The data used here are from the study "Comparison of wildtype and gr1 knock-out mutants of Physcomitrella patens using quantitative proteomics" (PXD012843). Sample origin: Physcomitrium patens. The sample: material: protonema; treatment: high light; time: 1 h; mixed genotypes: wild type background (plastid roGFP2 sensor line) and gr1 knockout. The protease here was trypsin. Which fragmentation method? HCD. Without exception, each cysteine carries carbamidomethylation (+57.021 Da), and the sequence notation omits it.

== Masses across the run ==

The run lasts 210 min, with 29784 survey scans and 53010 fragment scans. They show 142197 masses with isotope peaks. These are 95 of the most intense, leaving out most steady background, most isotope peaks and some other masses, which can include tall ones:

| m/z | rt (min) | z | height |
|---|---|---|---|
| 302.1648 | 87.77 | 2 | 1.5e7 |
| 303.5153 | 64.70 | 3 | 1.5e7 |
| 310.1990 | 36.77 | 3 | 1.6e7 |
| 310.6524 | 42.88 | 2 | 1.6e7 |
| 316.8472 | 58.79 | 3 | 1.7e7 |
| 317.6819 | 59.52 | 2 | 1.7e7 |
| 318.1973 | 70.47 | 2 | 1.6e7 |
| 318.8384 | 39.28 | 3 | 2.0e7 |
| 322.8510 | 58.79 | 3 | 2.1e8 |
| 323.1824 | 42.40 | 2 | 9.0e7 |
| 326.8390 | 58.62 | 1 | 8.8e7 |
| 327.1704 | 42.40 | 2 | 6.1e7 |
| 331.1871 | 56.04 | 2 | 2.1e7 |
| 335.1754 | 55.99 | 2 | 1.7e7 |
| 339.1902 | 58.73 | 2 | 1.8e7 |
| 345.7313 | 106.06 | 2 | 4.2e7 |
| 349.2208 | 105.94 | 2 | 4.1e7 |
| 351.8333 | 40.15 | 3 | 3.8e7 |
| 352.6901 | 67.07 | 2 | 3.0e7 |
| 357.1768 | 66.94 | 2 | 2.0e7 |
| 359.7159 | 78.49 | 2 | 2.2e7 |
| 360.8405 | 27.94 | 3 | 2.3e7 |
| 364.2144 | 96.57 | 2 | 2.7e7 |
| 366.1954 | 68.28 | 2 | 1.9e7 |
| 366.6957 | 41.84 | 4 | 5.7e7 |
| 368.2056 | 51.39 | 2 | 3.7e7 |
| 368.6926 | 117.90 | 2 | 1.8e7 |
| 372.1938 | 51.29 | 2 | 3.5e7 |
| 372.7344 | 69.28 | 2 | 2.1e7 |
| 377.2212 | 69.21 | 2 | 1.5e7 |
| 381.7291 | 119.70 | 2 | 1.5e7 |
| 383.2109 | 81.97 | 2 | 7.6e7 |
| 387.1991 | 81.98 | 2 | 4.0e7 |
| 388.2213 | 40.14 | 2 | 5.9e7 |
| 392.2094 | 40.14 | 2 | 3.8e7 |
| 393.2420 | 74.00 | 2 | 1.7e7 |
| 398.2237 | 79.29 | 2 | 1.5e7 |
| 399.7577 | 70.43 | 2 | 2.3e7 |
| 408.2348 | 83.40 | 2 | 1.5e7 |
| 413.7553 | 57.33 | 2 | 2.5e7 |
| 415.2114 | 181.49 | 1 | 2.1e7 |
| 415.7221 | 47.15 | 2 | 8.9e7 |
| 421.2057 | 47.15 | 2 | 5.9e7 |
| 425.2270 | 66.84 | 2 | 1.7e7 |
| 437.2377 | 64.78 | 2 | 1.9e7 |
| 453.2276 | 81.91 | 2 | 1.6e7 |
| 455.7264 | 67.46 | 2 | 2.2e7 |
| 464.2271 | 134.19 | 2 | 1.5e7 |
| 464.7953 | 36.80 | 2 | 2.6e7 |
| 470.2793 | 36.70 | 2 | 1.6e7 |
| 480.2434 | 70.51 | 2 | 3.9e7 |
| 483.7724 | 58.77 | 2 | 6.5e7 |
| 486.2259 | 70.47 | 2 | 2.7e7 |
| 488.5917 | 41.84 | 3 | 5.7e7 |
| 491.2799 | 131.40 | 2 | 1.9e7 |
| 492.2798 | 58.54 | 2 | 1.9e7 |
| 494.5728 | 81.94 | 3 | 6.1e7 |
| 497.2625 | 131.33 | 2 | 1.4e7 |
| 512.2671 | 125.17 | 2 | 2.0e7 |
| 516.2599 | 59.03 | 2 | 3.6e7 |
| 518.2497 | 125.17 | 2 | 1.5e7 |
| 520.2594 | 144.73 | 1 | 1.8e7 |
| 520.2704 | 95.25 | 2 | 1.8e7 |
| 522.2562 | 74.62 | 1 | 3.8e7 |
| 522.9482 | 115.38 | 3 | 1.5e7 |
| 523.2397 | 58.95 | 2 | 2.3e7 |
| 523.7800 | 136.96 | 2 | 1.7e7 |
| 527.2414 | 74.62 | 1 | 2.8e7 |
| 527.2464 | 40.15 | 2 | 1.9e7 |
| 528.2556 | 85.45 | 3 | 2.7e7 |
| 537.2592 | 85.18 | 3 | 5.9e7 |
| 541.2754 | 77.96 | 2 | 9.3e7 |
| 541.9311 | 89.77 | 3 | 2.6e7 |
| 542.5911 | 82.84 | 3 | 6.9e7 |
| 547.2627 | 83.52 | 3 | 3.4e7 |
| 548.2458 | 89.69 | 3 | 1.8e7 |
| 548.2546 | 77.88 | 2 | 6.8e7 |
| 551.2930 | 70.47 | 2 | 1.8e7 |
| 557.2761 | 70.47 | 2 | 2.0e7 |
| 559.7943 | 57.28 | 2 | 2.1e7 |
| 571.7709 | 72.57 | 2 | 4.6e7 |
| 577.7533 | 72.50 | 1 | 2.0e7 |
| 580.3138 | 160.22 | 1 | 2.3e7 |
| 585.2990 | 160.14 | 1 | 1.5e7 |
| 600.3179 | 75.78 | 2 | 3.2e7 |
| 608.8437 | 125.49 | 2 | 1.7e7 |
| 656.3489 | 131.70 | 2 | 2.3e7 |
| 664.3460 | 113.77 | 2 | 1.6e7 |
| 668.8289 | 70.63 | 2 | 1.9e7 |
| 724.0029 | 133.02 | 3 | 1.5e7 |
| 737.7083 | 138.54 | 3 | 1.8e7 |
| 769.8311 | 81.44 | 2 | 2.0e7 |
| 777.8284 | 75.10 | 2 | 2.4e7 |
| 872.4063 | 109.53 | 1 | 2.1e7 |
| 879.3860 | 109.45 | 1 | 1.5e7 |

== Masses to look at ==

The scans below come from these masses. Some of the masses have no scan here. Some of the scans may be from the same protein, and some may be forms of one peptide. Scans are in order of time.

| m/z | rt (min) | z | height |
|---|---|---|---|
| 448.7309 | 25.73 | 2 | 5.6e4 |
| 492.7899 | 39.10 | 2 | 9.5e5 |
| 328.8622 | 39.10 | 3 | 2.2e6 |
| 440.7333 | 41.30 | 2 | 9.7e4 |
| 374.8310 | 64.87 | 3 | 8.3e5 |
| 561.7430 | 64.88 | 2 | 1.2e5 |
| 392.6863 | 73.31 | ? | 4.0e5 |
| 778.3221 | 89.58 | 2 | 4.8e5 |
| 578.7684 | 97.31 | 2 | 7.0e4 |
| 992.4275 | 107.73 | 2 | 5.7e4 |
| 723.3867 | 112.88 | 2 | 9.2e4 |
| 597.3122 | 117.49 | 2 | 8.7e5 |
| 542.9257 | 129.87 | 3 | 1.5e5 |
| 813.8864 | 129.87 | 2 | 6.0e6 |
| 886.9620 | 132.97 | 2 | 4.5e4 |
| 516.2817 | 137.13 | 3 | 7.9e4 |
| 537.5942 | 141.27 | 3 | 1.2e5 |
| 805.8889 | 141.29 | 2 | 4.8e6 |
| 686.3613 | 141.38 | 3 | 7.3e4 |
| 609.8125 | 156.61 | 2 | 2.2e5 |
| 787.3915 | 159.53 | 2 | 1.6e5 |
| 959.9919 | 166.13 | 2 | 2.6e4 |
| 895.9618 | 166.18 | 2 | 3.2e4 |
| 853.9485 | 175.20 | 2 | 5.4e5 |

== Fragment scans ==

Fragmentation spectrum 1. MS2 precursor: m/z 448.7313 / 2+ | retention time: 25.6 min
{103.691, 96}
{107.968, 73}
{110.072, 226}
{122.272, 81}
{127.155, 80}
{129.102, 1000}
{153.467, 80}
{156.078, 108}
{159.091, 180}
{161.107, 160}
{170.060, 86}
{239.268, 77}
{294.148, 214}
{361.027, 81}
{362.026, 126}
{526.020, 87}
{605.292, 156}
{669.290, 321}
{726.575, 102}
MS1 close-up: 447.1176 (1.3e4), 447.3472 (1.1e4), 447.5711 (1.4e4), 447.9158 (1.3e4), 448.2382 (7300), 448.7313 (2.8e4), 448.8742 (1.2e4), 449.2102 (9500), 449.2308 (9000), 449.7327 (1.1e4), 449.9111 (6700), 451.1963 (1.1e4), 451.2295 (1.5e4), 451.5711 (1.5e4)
Peptide call: KVPYDM[Oxidation]K
Certainty: 0.90
Fragment matches: 129.10 -> y1-H2O | 294.15 -> y2 | 605.29 -> y5-CH4SO | 669.29 -> y5

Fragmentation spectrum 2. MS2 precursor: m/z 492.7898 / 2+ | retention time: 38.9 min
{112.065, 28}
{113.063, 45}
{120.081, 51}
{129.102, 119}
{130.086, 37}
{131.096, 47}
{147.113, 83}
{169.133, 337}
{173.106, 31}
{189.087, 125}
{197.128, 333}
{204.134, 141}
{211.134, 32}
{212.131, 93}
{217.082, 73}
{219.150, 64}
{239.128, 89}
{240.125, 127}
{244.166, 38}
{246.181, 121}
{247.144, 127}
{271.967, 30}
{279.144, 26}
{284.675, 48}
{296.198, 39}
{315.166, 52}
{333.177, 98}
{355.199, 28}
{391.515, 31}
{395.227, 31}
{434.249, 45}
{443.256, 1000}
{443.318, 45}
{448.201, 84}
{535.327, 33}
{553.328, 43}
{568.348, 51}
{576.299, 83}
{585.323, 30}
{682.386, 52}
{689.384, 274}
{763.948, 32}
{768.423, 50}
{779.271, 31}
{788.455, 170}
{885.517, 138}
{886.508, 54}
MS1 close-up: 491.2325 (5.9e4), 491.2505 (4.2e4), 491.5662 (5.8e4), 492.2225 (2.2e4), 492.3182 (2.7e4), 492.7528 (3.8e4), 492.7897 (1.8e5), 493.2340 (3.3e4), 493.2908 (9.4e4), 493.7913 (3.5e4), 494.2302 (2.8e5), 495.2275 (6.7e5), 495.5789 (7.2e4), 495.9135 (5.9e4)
Peptide call: VPVIKDEGK
Certainty: 0.99
Fragment matches: 129.10 -> y1-H2O | 130.09 -> y1-NH3 | 147.11 -> y1 | 169.13 -> a2 | 197.13 -> b2 | 204.13 -> y2 | 296.20 -> b3 | 315.17 -> y3-H2O | 333.18 -> y3 | 434.25 -> y8-H2O^2 | 443.26 -> y8^2 | 448.20 -> y4 | 576.30 -> y5 | 689.38 -> y6 | 788.46 -> y7

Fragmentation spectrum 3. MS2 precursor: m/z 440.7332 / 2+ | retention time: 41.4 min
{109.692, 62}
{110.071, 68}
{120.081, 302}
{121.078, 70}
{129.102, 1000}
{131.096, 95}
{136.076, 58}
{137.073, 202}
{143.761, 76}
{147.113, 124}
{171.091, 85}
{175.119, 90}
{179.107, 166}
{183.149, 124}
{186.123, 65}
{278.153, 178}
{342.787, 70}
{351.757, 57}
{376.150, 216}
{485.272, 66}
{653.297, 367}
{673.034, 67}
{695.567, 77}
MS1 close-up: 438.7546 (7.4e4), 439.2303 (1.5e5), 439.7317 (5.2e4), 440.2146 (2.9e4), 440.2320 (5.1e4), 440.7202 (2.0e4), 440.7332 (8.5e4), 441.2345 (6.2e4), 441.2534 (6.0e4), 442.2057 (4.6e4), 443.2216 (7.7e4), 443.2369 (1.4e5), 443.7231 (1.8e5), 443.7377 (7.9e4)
Peptide call: KVPYDMK
Certainty: 0.95
Fragment matches: 129.10 -> y1-H2O | 136.08 -> immonium Y | 147.11 -> y1 | 278.15 -> y2 | 376.15 -> y3-NH3 | 653.30 -> y5

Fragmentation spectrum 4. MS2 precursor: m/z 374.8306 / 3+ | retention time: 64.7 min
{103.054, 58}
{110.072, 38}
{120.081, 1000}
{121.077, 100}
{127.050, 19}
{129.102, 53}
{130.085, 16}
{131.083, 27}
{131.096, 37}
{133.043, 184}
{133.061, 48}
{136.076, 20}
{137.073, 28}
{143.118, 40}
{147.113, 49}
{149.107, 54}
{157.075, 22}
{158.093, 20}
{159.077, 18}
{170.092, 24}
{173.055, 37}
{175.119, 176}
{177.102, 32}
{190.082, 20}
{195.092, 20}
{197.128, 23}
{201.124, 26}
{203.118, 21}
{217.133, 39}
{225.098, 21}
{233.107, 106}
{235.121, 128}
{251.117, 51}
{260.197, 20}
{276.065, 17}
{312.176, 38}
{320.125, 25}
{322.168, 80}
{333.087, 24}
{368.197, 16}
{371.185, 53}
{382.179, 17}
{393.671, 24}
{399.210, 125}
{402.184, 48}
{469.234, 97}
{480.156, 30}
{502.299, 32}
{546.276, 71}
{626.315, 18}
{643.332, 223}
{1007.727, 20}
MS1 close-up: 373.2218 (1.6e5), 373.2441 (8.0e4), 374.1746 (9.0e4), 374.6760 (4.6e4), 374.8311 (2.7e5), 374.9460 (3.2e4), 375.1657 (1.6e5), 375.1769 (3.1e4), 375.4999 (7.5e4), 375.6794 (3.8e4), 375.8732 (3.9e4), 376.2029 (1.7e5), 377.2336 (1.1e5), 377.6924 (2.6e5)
Peptide call: FGDCPFSHR
Certainty: 0.99
Fragment matches: 110.07 -> immonium H | 120.08 -> immonium F | 133.04 -> immonium C(cam) | 158.09 -> y1-NH3 | 173.06 -> internal GD | 175.12 -> y1 | 177.10 -> a2 | 225.10 -> internal SH | 276.07 -> internal DC | 312.18 -> y2 | 320.13 -> b3 | 322.17 -> y5^2 | 333.09 -> internal GDC | 382.18 -> y3-NH3 | 393.67 -> y6-NH3^2 | 399.21 -> y3 | 402.18 -> y6^2 | 480.16 -> b4 | 546.28 -> y4 | 643.33 -> y5

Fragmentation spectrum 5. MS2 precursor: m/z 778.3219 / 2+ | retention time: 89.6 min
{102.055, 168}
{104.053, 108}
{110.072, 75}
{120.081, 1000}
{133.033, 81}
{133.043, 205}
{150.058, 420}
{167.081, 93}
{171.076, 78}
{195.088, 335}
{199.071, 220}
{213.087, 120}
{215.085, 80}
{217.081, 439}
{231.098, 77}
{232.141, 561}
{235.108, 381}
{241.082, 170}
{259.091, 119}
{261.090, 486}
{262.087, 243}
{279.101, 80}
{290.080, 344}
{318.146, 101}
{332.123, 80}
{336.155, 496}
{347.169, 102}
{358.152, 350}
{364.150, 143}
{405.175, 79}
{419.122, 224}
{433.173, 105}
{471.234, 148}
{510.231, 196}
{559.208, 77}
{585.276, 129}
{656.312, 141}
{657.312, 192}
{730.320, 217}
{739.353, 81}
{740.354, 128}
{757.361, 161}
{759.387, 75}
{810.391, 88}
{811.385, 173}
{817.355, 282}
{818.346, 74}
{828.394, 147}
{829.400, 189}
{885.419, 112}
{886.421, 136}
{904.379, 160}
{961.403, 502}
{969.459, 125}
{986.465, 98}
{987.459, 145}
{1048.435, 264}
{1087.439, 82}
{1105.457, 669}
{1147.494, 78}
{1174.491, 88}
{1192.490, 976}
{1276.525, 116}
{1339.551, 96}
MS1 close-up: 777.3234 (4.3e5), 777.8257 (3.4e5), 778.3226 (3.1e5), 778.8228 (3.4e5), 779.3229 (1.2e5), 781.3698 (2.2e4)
Peptide call: TN[Deamidated]FSGSGSSGYYDGR
Certainty: 0.98
Fragment matches: 120.08 -> immonium F | 199.07 -> b2-H2O | 217.08 -> b2 | 232.14 -> y2 | 235.11 -> internal FS | 279.10 -> internal YD | 336.16 -> a3 | 347.17 -> y3 | 364.15 -> b3 | 433.17 -> b4-H2O | 510.23 -> y4 | 730.32 -> y6 | 817.36 -> y7 | 904.38 -> y8 | 961.40 -> y9 | 1048.44 -> y10 | 1087.44 -> y11-H2O | 1105.46 -> y11 | 1174.49 -> y12-H2O | 1192.49 -> y12 | 1339.55 -> y13

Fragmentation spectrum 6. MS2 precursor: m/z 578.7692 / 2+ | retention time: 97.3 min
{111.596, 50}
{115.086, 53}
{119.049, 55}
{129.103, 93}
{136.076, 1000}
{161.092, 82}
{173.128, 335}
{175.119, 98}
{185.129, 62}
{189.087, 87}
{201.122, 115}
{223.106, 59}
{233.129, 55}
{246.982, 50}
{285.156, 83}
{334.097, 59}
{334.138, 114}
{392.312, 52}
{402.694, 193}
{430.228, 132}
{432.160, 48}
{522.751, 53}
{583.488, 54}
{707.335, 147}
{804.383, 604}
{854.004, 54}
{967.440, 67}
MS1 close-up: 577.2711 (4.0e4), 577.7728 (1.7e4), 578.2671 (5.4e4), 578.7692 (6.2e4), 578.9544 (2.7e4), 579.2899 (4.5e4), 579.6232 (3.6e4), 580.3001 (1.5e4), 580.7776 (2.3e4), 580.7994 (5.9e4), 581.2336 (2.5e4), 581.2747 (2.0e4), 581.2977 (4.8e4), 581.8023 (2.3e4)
Peptide call: TSYPSCWVR isolated at M+1
Certainty: 0.99
Fragment matches: 136.08 -> immonium Y | 161.09 -> a2 | 175.12 -> y1 | 189.09 -> b2 | 334.14 -> b3-H2O | 402.69 -> y6^2 | 707.34 -> y5 | 804.38 -> y6 | 967.44 -> y7

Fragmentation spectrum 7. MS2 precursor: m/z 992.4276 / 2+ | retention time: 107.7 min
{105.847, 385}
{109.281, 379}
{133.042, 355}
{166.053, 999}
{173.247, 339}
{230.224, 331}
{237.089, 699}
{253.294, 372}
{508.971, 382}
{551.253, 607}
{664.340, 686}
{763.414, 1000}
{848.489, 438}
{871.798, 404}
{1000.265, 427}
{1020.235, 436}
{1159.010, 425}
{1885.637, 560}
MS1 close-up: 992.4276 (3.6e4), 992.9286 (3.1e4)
Peptide call: AHDVQIVTESEYTNCAM[Oxidation]
Certainty: 0.90
Fragment matches: 133.04 -> immonium C(cam) | 166.05 -> y1 | 237.09 -> y2 | 551.25 -> b5 | 664.34 -> b6 | 763.41 -> b7

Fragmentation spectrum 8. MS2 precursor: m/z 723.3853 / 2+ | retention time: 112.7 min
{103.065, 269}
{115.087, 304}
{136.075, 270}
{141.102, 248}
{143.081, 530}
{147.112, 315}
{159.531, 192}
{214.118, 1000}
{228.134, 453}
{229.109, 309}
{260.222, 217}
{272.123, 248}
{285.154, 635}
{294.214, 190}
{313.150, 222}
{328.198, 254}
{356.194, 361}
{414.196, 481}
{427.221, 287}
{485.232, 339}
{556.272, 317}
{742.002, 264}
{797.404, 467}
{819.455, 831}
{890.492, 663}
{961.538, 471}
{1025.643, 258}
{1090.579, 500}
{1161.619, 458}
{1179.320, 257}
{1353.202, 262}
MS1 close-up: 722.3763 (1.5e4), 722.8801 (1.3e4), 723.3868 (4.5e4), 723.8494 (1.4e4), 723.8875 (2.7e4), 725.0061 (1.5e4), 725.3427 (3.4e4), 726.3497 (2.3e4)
Peptide call: AAAAAEAAPTEVFVK
Certainty: 0.99
Fragment matches: 115.09 -> a2 | 143.08 -> b2 | 147.11 -> y1 | 214.12 -> b3 | 272.12 -> internal AAE | 285.15 -> b4 | 328.20 -> a5 | 356.19 -> b5 | 427.22 -> internal PTEV | 485.23 -> b6 | 556.27 -> b7 | 819.46 -> y7 | 890.49 -> y8 | 961.54 -> y9 | 1090.58 -> y10 | 1161.62 -> y11

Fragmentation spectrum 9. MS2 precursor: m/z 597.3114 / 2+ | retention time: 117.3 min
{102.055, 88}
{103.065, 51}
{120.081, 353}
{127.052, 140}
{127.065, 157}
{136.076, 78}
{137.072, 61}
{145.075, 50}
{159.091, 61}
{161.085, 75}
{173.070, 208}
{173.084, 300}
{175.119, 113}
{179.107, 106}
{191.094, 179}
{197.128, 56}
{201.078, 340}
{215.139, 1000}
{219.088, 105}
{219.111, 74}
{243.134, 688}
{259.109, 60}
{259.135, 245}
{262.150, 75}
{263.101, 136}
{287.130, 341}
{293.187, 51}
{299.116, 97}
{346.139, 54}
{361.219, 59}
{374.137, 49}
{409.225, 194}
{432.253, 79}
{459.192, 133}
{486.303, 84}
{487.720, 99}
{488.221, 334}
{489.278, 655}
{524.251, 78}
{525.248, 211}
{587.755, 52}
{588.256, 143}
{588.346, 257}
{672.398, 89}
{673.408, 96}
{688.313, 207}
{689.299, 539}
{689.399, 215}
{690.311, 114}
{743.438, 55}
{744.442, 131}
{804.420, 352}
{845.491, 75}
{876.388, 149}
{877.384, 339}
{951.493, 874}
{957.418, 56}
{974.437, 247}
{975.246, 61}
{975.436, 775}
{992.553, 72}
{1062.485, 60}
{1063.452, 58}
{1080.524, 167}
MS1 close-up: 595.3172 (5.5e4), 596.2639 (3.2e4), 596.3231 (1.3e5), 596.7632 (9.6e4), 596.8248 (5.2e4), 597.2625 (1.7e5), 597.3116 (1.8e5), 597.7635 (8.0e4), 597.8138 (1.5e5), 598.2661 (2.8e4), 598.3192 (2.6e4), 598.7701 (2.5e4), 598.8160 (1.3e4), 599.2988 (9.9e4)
Peptide call: IEFDTVGAVSR
Certainty: 0.99
Fragment matches: 102.06 -> immonium E | 120.08 -> immonium F | 175.12 -> y1 | 215.14 -> a2 | 243.13 -> b2 | 262.15 -> y2 | 263.10 -> internal FD | 361.22 -> y3 | 432.25 -> y4 | 489.28 -> y5 | 588.35 -> y6 | 689.40 -> y7 | 804.42 -> y8 | 951.49 -> y9 | 1080.52 -> y10

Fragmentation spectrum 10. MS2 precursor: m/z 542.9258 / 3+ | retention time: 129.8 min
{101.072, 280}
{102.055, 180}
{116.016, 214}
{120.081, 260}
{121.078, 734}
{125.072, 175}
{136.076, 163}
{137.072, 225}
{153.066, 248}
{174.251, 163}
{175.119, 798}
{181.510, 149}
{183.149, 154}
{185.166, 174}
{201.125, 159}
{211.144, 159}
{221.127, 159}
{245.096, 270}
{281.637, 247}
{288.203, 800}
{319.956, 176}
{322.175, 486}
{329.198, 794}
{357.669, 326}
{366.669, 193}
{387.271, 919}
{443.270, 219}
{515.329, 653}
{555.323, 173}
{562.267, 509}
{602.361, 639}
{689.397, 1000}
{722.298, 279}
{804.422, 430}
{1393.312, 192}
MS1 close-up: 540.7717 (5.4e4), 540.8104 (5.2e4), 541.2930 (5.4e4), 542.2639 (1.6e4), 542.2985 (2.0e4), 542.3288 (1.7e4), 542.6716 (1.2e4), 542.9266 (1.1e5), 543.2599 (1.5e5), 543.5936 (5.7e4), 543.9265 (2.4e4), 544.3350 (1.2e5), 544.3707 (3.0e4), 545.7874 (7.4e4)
Peptide call: LPM[Oxidation]FGCTDSSQVLR
Certainty: 0.99
Fragment matches: 101.07 -> immonium Q | 120.08 -> immonium F | 175.12 -> y1 | 183.15 -> a2 | 211.14 -> b2 | 245.10 -> internal PM[Oxidation] | 288.20 -> y2 | 387.27 -> y3 | 515.33 -> y4 | 562.27 -> b5 | 602.36 -> y5 | 689.40 -> y6 | 722.30 -> b6 | 804.42 -> y7

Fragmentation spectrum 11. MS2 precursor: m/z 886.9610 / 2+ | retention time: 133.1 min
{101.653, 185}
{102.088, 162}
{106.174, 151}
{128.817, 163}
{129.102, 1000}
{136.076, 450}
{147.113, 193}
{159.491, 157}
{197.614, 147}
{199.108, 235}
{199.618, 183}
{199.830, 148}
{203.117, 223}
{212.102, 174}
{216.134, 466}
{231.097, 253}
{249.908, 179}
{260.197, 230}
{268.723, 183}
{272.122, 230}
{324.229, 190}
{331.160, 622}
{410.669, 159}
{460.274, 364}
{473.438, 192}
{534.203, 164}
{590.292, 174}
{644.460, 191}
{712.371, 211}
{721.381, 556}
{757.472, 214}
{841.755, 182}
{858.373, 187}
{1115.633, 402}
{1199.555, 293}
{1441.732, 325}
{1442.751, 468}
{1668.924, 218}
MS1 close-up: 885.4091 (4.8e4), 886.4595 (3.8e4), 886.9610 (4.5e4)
Peptide call: SKDPNDGTEAALLAELK isolated at M+1
Certainty: 0.99
Fragment matches: 129.10 -> y1-H2O | 147.11 -> y1 | 199.11 -> b2-NH3 | 212.10 -> internal PN | 216.13 -> b2 | 231.10 -> internal TE | 260.20 -> y2 | 272.12 -> internal EAA | 331.16 -> b3 | 460.27 -> y4 | 712.37 -> y14-H2O^2 | 721.38 -> y14^2 | 1115.63 -> y11 | 1199.56 -> b12

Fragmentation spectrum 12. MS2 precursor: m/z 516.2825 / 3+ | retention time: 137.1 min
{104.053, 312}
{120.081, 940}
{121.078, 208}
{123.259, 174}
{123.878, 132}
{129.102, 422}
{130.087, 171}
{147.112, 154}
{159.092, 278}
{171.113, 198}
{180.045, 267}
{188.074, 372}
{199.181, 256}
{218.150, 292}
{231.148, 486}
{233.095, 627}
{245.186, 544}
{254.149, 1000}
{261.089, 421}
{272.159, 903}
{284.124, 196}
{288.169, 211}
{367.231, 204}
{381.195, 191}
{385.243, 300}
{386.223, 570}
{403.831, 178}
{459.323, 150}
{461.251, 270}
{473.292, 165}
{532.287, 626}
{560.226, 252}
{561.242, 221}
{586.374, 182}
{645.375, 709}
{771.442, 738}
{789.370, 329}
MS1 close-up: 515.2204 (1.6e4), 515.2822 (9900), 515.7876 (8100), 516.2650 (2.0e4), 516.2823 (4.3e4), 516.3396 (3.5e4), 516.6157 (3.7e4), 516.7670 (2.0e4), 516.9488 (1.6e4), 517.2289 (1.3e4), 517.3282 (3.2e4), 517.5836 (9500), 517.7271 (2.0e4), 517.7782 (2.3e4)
Peptide call: TKPADEFIIAGWAK
Certainty: 0.90
Fragment matches: 120.08 -> immonium F | 129.10 -> y1-H2O | 130.09 -> y1-NH3 | 147.11 -> y1 | 159.09 -> immonium W | 218.15 -> y2 | 284.12 -> internal PAD | 461.25 -> y4 | 532.29 -> y5 | 645.38 -> y6 | 789.37 -> b7

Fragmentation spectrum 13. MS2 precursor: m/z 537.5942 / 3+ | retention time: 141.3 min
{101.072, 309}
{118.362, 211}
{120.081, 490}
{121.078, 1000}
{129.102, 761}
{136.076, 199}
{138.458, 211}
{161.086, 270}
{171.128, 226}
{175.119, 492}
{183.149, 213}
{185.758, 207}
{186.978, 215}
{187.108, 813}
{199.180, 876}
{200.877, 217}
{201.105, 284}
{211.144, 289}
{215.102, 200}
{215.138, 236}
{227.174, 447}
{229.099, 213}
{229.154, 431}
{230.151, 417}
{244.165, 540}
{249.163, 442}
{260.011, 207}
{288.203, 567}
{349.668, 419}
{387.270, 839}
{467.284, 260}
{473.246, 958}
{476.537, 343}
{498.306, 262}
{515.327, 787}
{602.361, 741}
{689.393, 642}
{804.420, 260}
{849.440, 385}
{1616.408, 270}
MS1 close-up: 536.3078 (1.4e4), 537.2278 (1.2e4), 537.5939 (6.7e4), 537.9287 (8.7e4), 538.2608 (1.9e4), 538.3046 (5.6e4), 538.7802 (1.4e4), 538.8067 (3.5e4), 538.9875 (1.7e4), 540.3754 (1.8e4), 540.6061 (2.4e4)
Against scan 10, this peptide measures about 15.99 Da lighter. Shared peaks include that scan's b2, y1, y2, y3, y4, y5, y6 and y7.
Peptide call: LPMFGCTDSSQVLR
Certainty: 0.99
Fragment matches: 101.07 -> immonium Q | 120.08 -> immonium F | 175.12 -> y1 | 183.15 -> a2 | 211.14 -> b2 | 288.20 -> y2 | 387.27 -> y3 | 498.31 -> y4-NH3 | 515.33 -> y4 | 602.36 -> y5 | 689.39 -> y6 | 804.42 -> y7

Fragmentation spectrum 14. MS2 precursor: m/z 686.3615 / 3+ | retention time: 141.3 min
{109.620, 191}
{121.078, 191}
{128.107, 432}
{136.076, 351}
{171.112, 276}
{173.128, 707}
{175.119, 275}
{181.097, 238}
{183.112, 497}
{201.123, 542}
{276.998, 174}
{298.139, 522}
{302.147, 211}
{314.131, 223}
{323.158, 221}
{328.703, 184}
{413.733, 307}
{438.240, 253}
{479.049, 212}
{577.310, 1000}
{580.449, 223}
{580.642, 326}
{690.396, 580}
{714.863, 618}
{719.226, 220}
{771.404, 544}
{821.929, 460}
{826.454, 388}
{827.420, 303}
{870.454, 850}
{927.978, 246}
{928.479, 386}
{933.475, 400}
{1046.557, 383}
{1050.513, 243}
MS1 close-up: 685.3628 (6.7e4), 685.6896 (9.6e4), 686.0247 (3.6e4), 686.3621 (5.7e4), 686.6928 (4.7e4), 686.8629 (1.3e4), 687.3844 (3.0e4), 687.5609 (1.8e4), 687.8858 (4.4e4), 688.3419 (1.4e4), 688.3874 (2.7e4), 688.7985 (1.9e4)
Peptide call: VTDPTLSASHLQDLPGFTR isolated at M+2
Certainty: 0.99
Fragment matches: 173.13 -> a2 | 175.12 -> y1 | 183.11 -> b2-H2O | 201.12 -> b2 | 298.14 -> b3-H2O | 302.15 -> internal PGF | 314.13 -> internal TDP | 577.31 -> y5 | 580.64 -> y16^3 | 690.40 -> y6 | 714.86 -> y13^2 | 771.40 -> y14^2 | 821.93 -> y15^2 | 870.45 -> y16^2 | 927.98 -> y17^2 | 928.48 -> y17^2 M+1 | 933.48 -> y8 | 1046.56 -> y9

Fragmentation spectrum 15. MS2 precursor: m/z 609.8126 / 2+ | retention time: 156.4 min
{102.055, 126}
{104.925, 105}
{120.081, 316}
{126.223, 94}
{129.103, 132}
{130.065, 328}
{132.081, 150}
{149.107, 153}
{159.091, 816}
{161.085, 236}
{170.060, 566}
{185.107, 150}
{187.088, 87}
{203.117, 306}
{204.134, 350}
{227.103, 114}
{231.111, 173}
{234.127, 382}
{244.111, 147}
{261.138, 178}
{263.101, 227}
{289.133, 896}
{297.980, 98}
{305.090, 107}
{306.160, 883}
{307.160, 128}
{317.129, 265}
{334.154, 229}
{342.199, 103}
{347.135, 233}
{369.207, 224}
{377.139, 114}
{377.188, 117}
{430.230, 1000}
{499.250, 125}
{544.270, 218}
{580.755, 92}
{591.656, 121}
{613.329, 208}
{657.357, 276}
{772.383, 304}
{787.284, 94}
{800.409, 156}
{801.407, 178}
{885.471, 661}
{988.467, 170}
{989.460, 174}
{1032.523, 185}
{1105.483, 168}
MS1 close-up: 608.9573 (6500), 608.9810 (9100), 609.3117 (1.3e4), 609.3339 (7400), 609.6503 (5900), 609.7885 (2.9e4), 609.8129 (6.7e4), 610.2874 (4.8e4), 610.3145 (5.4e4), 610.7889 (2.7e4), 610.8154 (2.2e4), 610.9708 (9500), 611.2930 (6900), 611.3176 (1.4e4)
Peptide call: WFLDINPEGK
Certainty: 0.99
Fragment matches: 102.06 -> immonium E | 120.08 -> immonium F | 129.10 -> y1-H2O | 159.09 -> immonium W | 204.13 -> y2 | 227.10 -> internal PE | 306.16 -> a2 | 334.15 -> b2 | 342.20 -> internal LDI | 430.23 -> y4 | 544.27 -> y5 | 657.36 -> y6 | 772.38 -> y7 | 885.47 -> y8

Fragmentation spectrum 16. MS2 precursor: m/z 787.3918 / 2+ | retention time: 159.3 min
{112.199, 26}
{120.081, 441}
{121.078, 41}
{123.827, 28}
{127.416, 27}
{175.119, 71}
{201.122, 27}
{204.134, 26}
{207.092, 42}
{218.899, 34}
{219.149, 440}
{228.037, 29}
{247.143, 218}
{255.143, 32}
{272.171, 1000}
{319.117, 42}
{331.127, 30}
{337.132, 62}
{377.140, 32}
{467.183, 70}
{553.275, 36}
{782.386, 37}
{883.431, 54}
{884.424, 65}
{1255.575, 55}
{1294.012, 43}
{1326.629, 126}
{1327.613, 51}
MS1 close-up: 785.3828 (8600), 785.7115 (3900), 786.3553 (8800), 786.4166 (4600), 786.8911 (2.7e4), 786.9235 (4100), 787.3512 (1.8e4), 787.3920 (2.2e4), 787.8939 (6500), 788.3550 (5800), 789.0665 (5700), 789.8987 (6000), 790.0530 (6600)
Peptide call: FVAGDSLTFTFDPR isolated at M+1
Certainty: 0.90
Fragment matches: 120.08 -> immonium F | 175.12 -> y1 | 201.12 -> internal SL | 219.15 -> a2 | 247.14 -> b2 | 255.14 -> y2-NH3 | 272.17 -> y2 | 782.39 -> y6 | 883.43 -> y7 | 1326.63 -> y12

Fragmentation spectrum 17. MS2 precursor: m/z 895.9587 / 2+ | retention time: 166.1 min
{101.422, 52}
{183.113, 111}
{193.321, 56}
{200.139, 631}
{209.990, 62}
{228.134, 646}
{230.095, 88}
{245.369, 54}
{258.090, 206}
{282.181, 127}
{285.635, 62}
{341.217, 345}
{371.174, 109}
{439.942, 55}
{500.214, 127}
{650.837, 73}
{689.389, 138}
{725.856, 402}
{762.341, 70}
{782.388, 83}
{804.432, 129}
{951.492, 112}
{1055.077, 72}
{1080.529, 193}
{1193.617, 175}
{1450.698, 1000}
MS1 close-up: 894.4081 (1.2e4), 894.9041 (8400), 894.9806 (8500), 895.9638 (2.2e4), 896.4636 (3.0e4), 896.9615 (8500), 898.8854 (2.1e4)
Relative to scan 9, the neutral mass is about 597.29 Da heavier. Shared peaks include scan 9's y7, y8, y9 and y10.
Peptide call: NLIPCIEFDTVGAVSR
Certainty: 0.90
Fragment matches: 200.14 -> a2 | 228.13 -> b2 | 230.10 -> internal PC-CO | 258.09 -> internal PC | 341.22 -> b3 | 371.17 -> internal IPC | 500.21 -> internal PCIE | 689.39 -> y7 | 725.86 -> y13^2 | 782.39 -> y14^2 | 804.43 -> y8 | 951.49 -> y9 | 1080.53 -> y10 | 1193.62 -> y11 | 1450.70 -> y13

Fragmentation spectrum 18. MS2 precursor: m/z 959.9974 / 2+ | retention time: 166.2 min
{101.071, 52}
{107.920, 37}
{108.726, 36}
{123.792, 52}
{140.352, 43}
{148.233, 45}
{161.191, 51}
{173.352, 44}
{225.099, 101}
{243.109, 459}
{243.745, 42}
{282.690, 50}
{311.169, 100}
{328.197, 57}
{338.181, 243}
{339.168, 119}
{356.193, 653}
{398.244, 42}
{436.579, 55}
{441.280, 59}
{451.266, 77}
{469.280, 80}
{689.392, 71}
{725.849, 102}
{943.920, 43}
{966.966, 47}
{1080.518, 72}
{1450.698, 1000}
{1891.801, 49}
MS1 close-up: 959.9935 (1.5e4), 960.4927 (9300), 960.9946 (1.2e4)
Against scan 17, the neutral mass is about 128.08 Da heavier. The peaks in common include that scan's y7, y10, y13 and y13^2.
Peptide call: QNLIPCIEFDTVGAVSR
Certainty: 0.85
Not ruled out: other (0.15)
Fragment matches: 101.07 -> a1 | 225.10 -> b2-H2O | 243.11 -> b2 | 328.20 -> a3 | 338.18 -> b3-H2O | 339.17 -> b3-NH3 | 356.19 -> b3 | 441.28 -> a4 | 451.27 -> b4-H2O | 469.28 -> b4 | 689.39 -> y7 | 725.85 -> y13^2 | 1080.52 -> y10 | 1450.70 -> y13

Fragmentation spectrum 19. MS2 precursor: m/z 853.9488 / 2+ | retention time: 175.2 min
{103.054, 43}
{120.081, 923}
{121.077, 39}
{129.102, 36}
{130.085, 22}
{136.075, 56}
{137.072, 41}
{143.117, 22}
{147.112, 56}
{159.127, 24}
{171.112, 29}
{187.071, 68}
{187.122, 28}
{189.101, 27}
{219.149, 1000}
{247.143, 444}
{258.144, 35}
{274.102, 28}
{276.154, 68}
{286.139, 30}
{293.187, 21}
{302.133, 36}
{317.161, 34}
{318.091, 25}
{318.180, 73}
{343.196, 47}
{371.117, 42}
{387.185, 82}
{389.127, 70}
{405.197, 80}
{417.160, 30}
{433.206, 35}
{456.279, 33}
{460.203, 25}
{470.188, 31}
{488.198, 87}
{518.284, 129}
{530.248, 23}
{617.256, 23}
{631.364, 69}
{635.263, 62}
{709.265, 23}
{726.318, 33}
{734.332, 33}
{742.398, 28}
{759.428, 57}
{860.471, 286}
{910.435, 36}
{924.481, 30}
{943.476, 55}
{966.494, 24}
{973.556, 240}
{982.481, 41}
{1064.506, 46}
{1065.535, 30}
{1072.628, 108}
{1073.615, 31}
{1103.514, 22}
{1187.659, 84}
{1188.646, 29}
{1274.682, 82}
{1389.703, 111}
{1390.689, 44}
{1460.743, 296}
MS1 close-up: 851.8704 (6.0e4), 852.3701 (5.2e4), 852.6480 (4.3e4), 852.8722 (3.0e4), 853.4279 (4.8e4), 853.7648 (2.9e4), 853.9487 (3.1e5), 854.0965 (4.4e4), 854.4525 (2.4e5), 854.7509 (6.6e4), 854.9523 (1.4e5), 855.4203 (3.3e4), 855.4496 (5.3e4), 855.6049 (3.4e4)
Peptide call: FVADSDVITQLLEEK
Certainty: 0.99
Fragment matches: 120.08 -> immonium F | 129.10 -> y1-H2O | 130.09 -> y1-NH3 | 143.12 -> internal VA-CO | 147.11 -> y1 | 171.11 -> internal VA | 187.07 -> internal AD | 219.15 -> a2 | 247.14 -> b2 | 258.14 -> y2-H2O | 274.10 -> internal ADS | 276.15 -> y2 | 286.14 -> internal VAD | 302.13 -> internal SDV | 318.09 -> internal DSD | 318.18 -> b3 | 343.20 -> internal ITQ | 387.19 -> y3-H2O | 389.13 -> internal ADSD | 405.20 -> y3 | 417.16 -> internal DSDV | 433.21 -> b4 | 456.28 -> internal ITQL | 518.28 -> y4 | 617.26 -> b6-H2O | 631.36 -> y5 | 635.26 -> b6 | 734.33 -> b7 | 742.40 -> y6-NH3 | 759.43 -> y6 | 860.47 -> y7 | 973.56 -> y8 | 1072.63 -> y9 | 1187.66 -> y10 | 1274.68 -> y11 | 1389.70 -> y12 | 1460.74 -> y13

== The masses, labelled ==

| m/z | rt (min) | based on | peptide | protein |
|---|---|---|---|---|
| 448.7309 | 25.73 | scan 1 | KVPYDM[Oxidation]K | DHAR1 |
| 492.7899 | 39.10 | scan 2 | VPVIKDEGK | DHAR1 |
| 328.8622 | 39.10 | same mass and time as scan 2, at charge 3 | VPVIKDEGK | DHAR1 |
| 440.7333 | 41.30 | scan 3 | KVPYDMK | DHAR1 |
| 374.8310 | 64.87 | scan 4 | FGDCPFSHR | DHAR1 |
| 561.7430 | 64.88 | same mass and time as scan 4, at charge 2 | FGDCPFSHR | DHAR1 |
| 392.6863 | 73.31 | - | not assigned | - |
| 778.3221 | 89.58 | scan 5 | TN[Deamidated]FSGSGSSGYYDGR | Ribulose bisphosphate carboxylase small subunit, chloroplastic (A0A2K1JM50) |
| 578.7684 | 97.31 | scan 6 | TSYPSCWVR isolated at M+1 | Ribulose bisphosphate carboxylase small subunit, chloroplastic (A0A2K1JM50) |
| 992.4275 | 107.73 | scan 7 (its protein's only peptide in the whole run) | AHDVQIVTESEYTNCAM[Oxidation] | Phytocyanin domain-containing protein (A0A7I4CP28) (rests on one peptide) |
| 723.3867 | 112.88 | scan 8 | AAAAAEAAPTEVFVK | DHAR1 |
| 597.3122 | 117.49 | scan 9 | IEFDTVGAVSR | Ribulose bisphosphate carboxylase small subunit, chloroplastic (A0A2K1JM50) |
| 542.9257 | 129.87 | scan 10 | LPM[Oxidation]FGCTDSSQVLR | Ribulose bisphosphate carboxylase small subunit, chloroplastic (A0A2K1JM50) |
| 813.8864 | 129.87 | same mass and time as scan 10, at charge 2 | LPM[Oxidation]FGCTDSSQVLR | Ribulose bisphosphate carboxylase small subunit, chloroplastic (A0A2K1JM50) |
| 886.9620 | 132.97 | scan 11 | SKDPNDGTEAALLAELK isolated at M+1 | DHAR1 |
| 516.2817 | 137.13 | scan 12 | TKPADEFIIAGWAK | DHAR1 |
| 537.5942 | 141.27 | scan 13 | LPMFGCTDSSQVLR | Ribulose bisphosphate carboxylase small subunit, chloroplastic (A0A2K1JM50) |
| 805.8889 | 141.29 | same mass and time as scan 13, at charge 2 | LPMFGCTDSSQVLR | Ribulose bisphosphate carboxylase small subunit, chloroplastic (A0A2K1JM50) |
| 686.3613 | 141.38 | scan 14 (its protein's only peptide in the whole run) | VTDPTLSASHLQDLPGFTR isolated at M+2 | Cupin type-2 domain-containing protein (A9RUJ1) (rests on one peptide) |
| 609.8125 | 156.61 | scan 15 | WFLDINPEGK | DHAR1 |
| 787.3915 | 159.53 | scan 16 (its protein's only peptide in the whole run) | FVAGDSLTFTFDPR isolated at M+1 | Phytocyanin domain-containing protein (A0A7I4CP28) (rests on one peptide) |
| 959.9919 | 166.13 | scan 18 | QNLIPCIEFDTVGAVSR | Ribulose bisphosphate carboxylase small subunit, chloroplastic (A0A2K1JM50) |
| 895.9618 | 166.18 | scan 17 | NLIPCIEFDTVGAVSR | Ribulose bisphosphate carboxylase small subunit, chloroplastic (A0A2K1JM50) |
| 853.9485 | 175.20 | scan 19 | FVADSDVITQLLEEK | DHAR1 |

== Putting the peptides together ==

- Scans 1, 2, 3, 4, 8, 11, 12, 15 and 19: 8 peptides of DHAR class glutathione S-transferase (DHAR1, K9Y386). These scans cover residues 63-77, 86-94, 103-109, 119-152, 181-197 and 264-277 of its 280 residues.
- Scans 5, 6, 9, 10, 13, 17 and 18: 6 peptides of Ribulose bisphosphate carboxylase small subunit, chloroplastic (LOC112290816, A0A2K1JM50). These scans cover residues 178-209, 216-229 and 236-244 of its 265 residues.
- Scans 7 and 16: 2 peptides of Phytocyanin domain-containing protein (LOC112277590, A0A7I4CP28). These scans cover residues 74-104 of its 296 residues.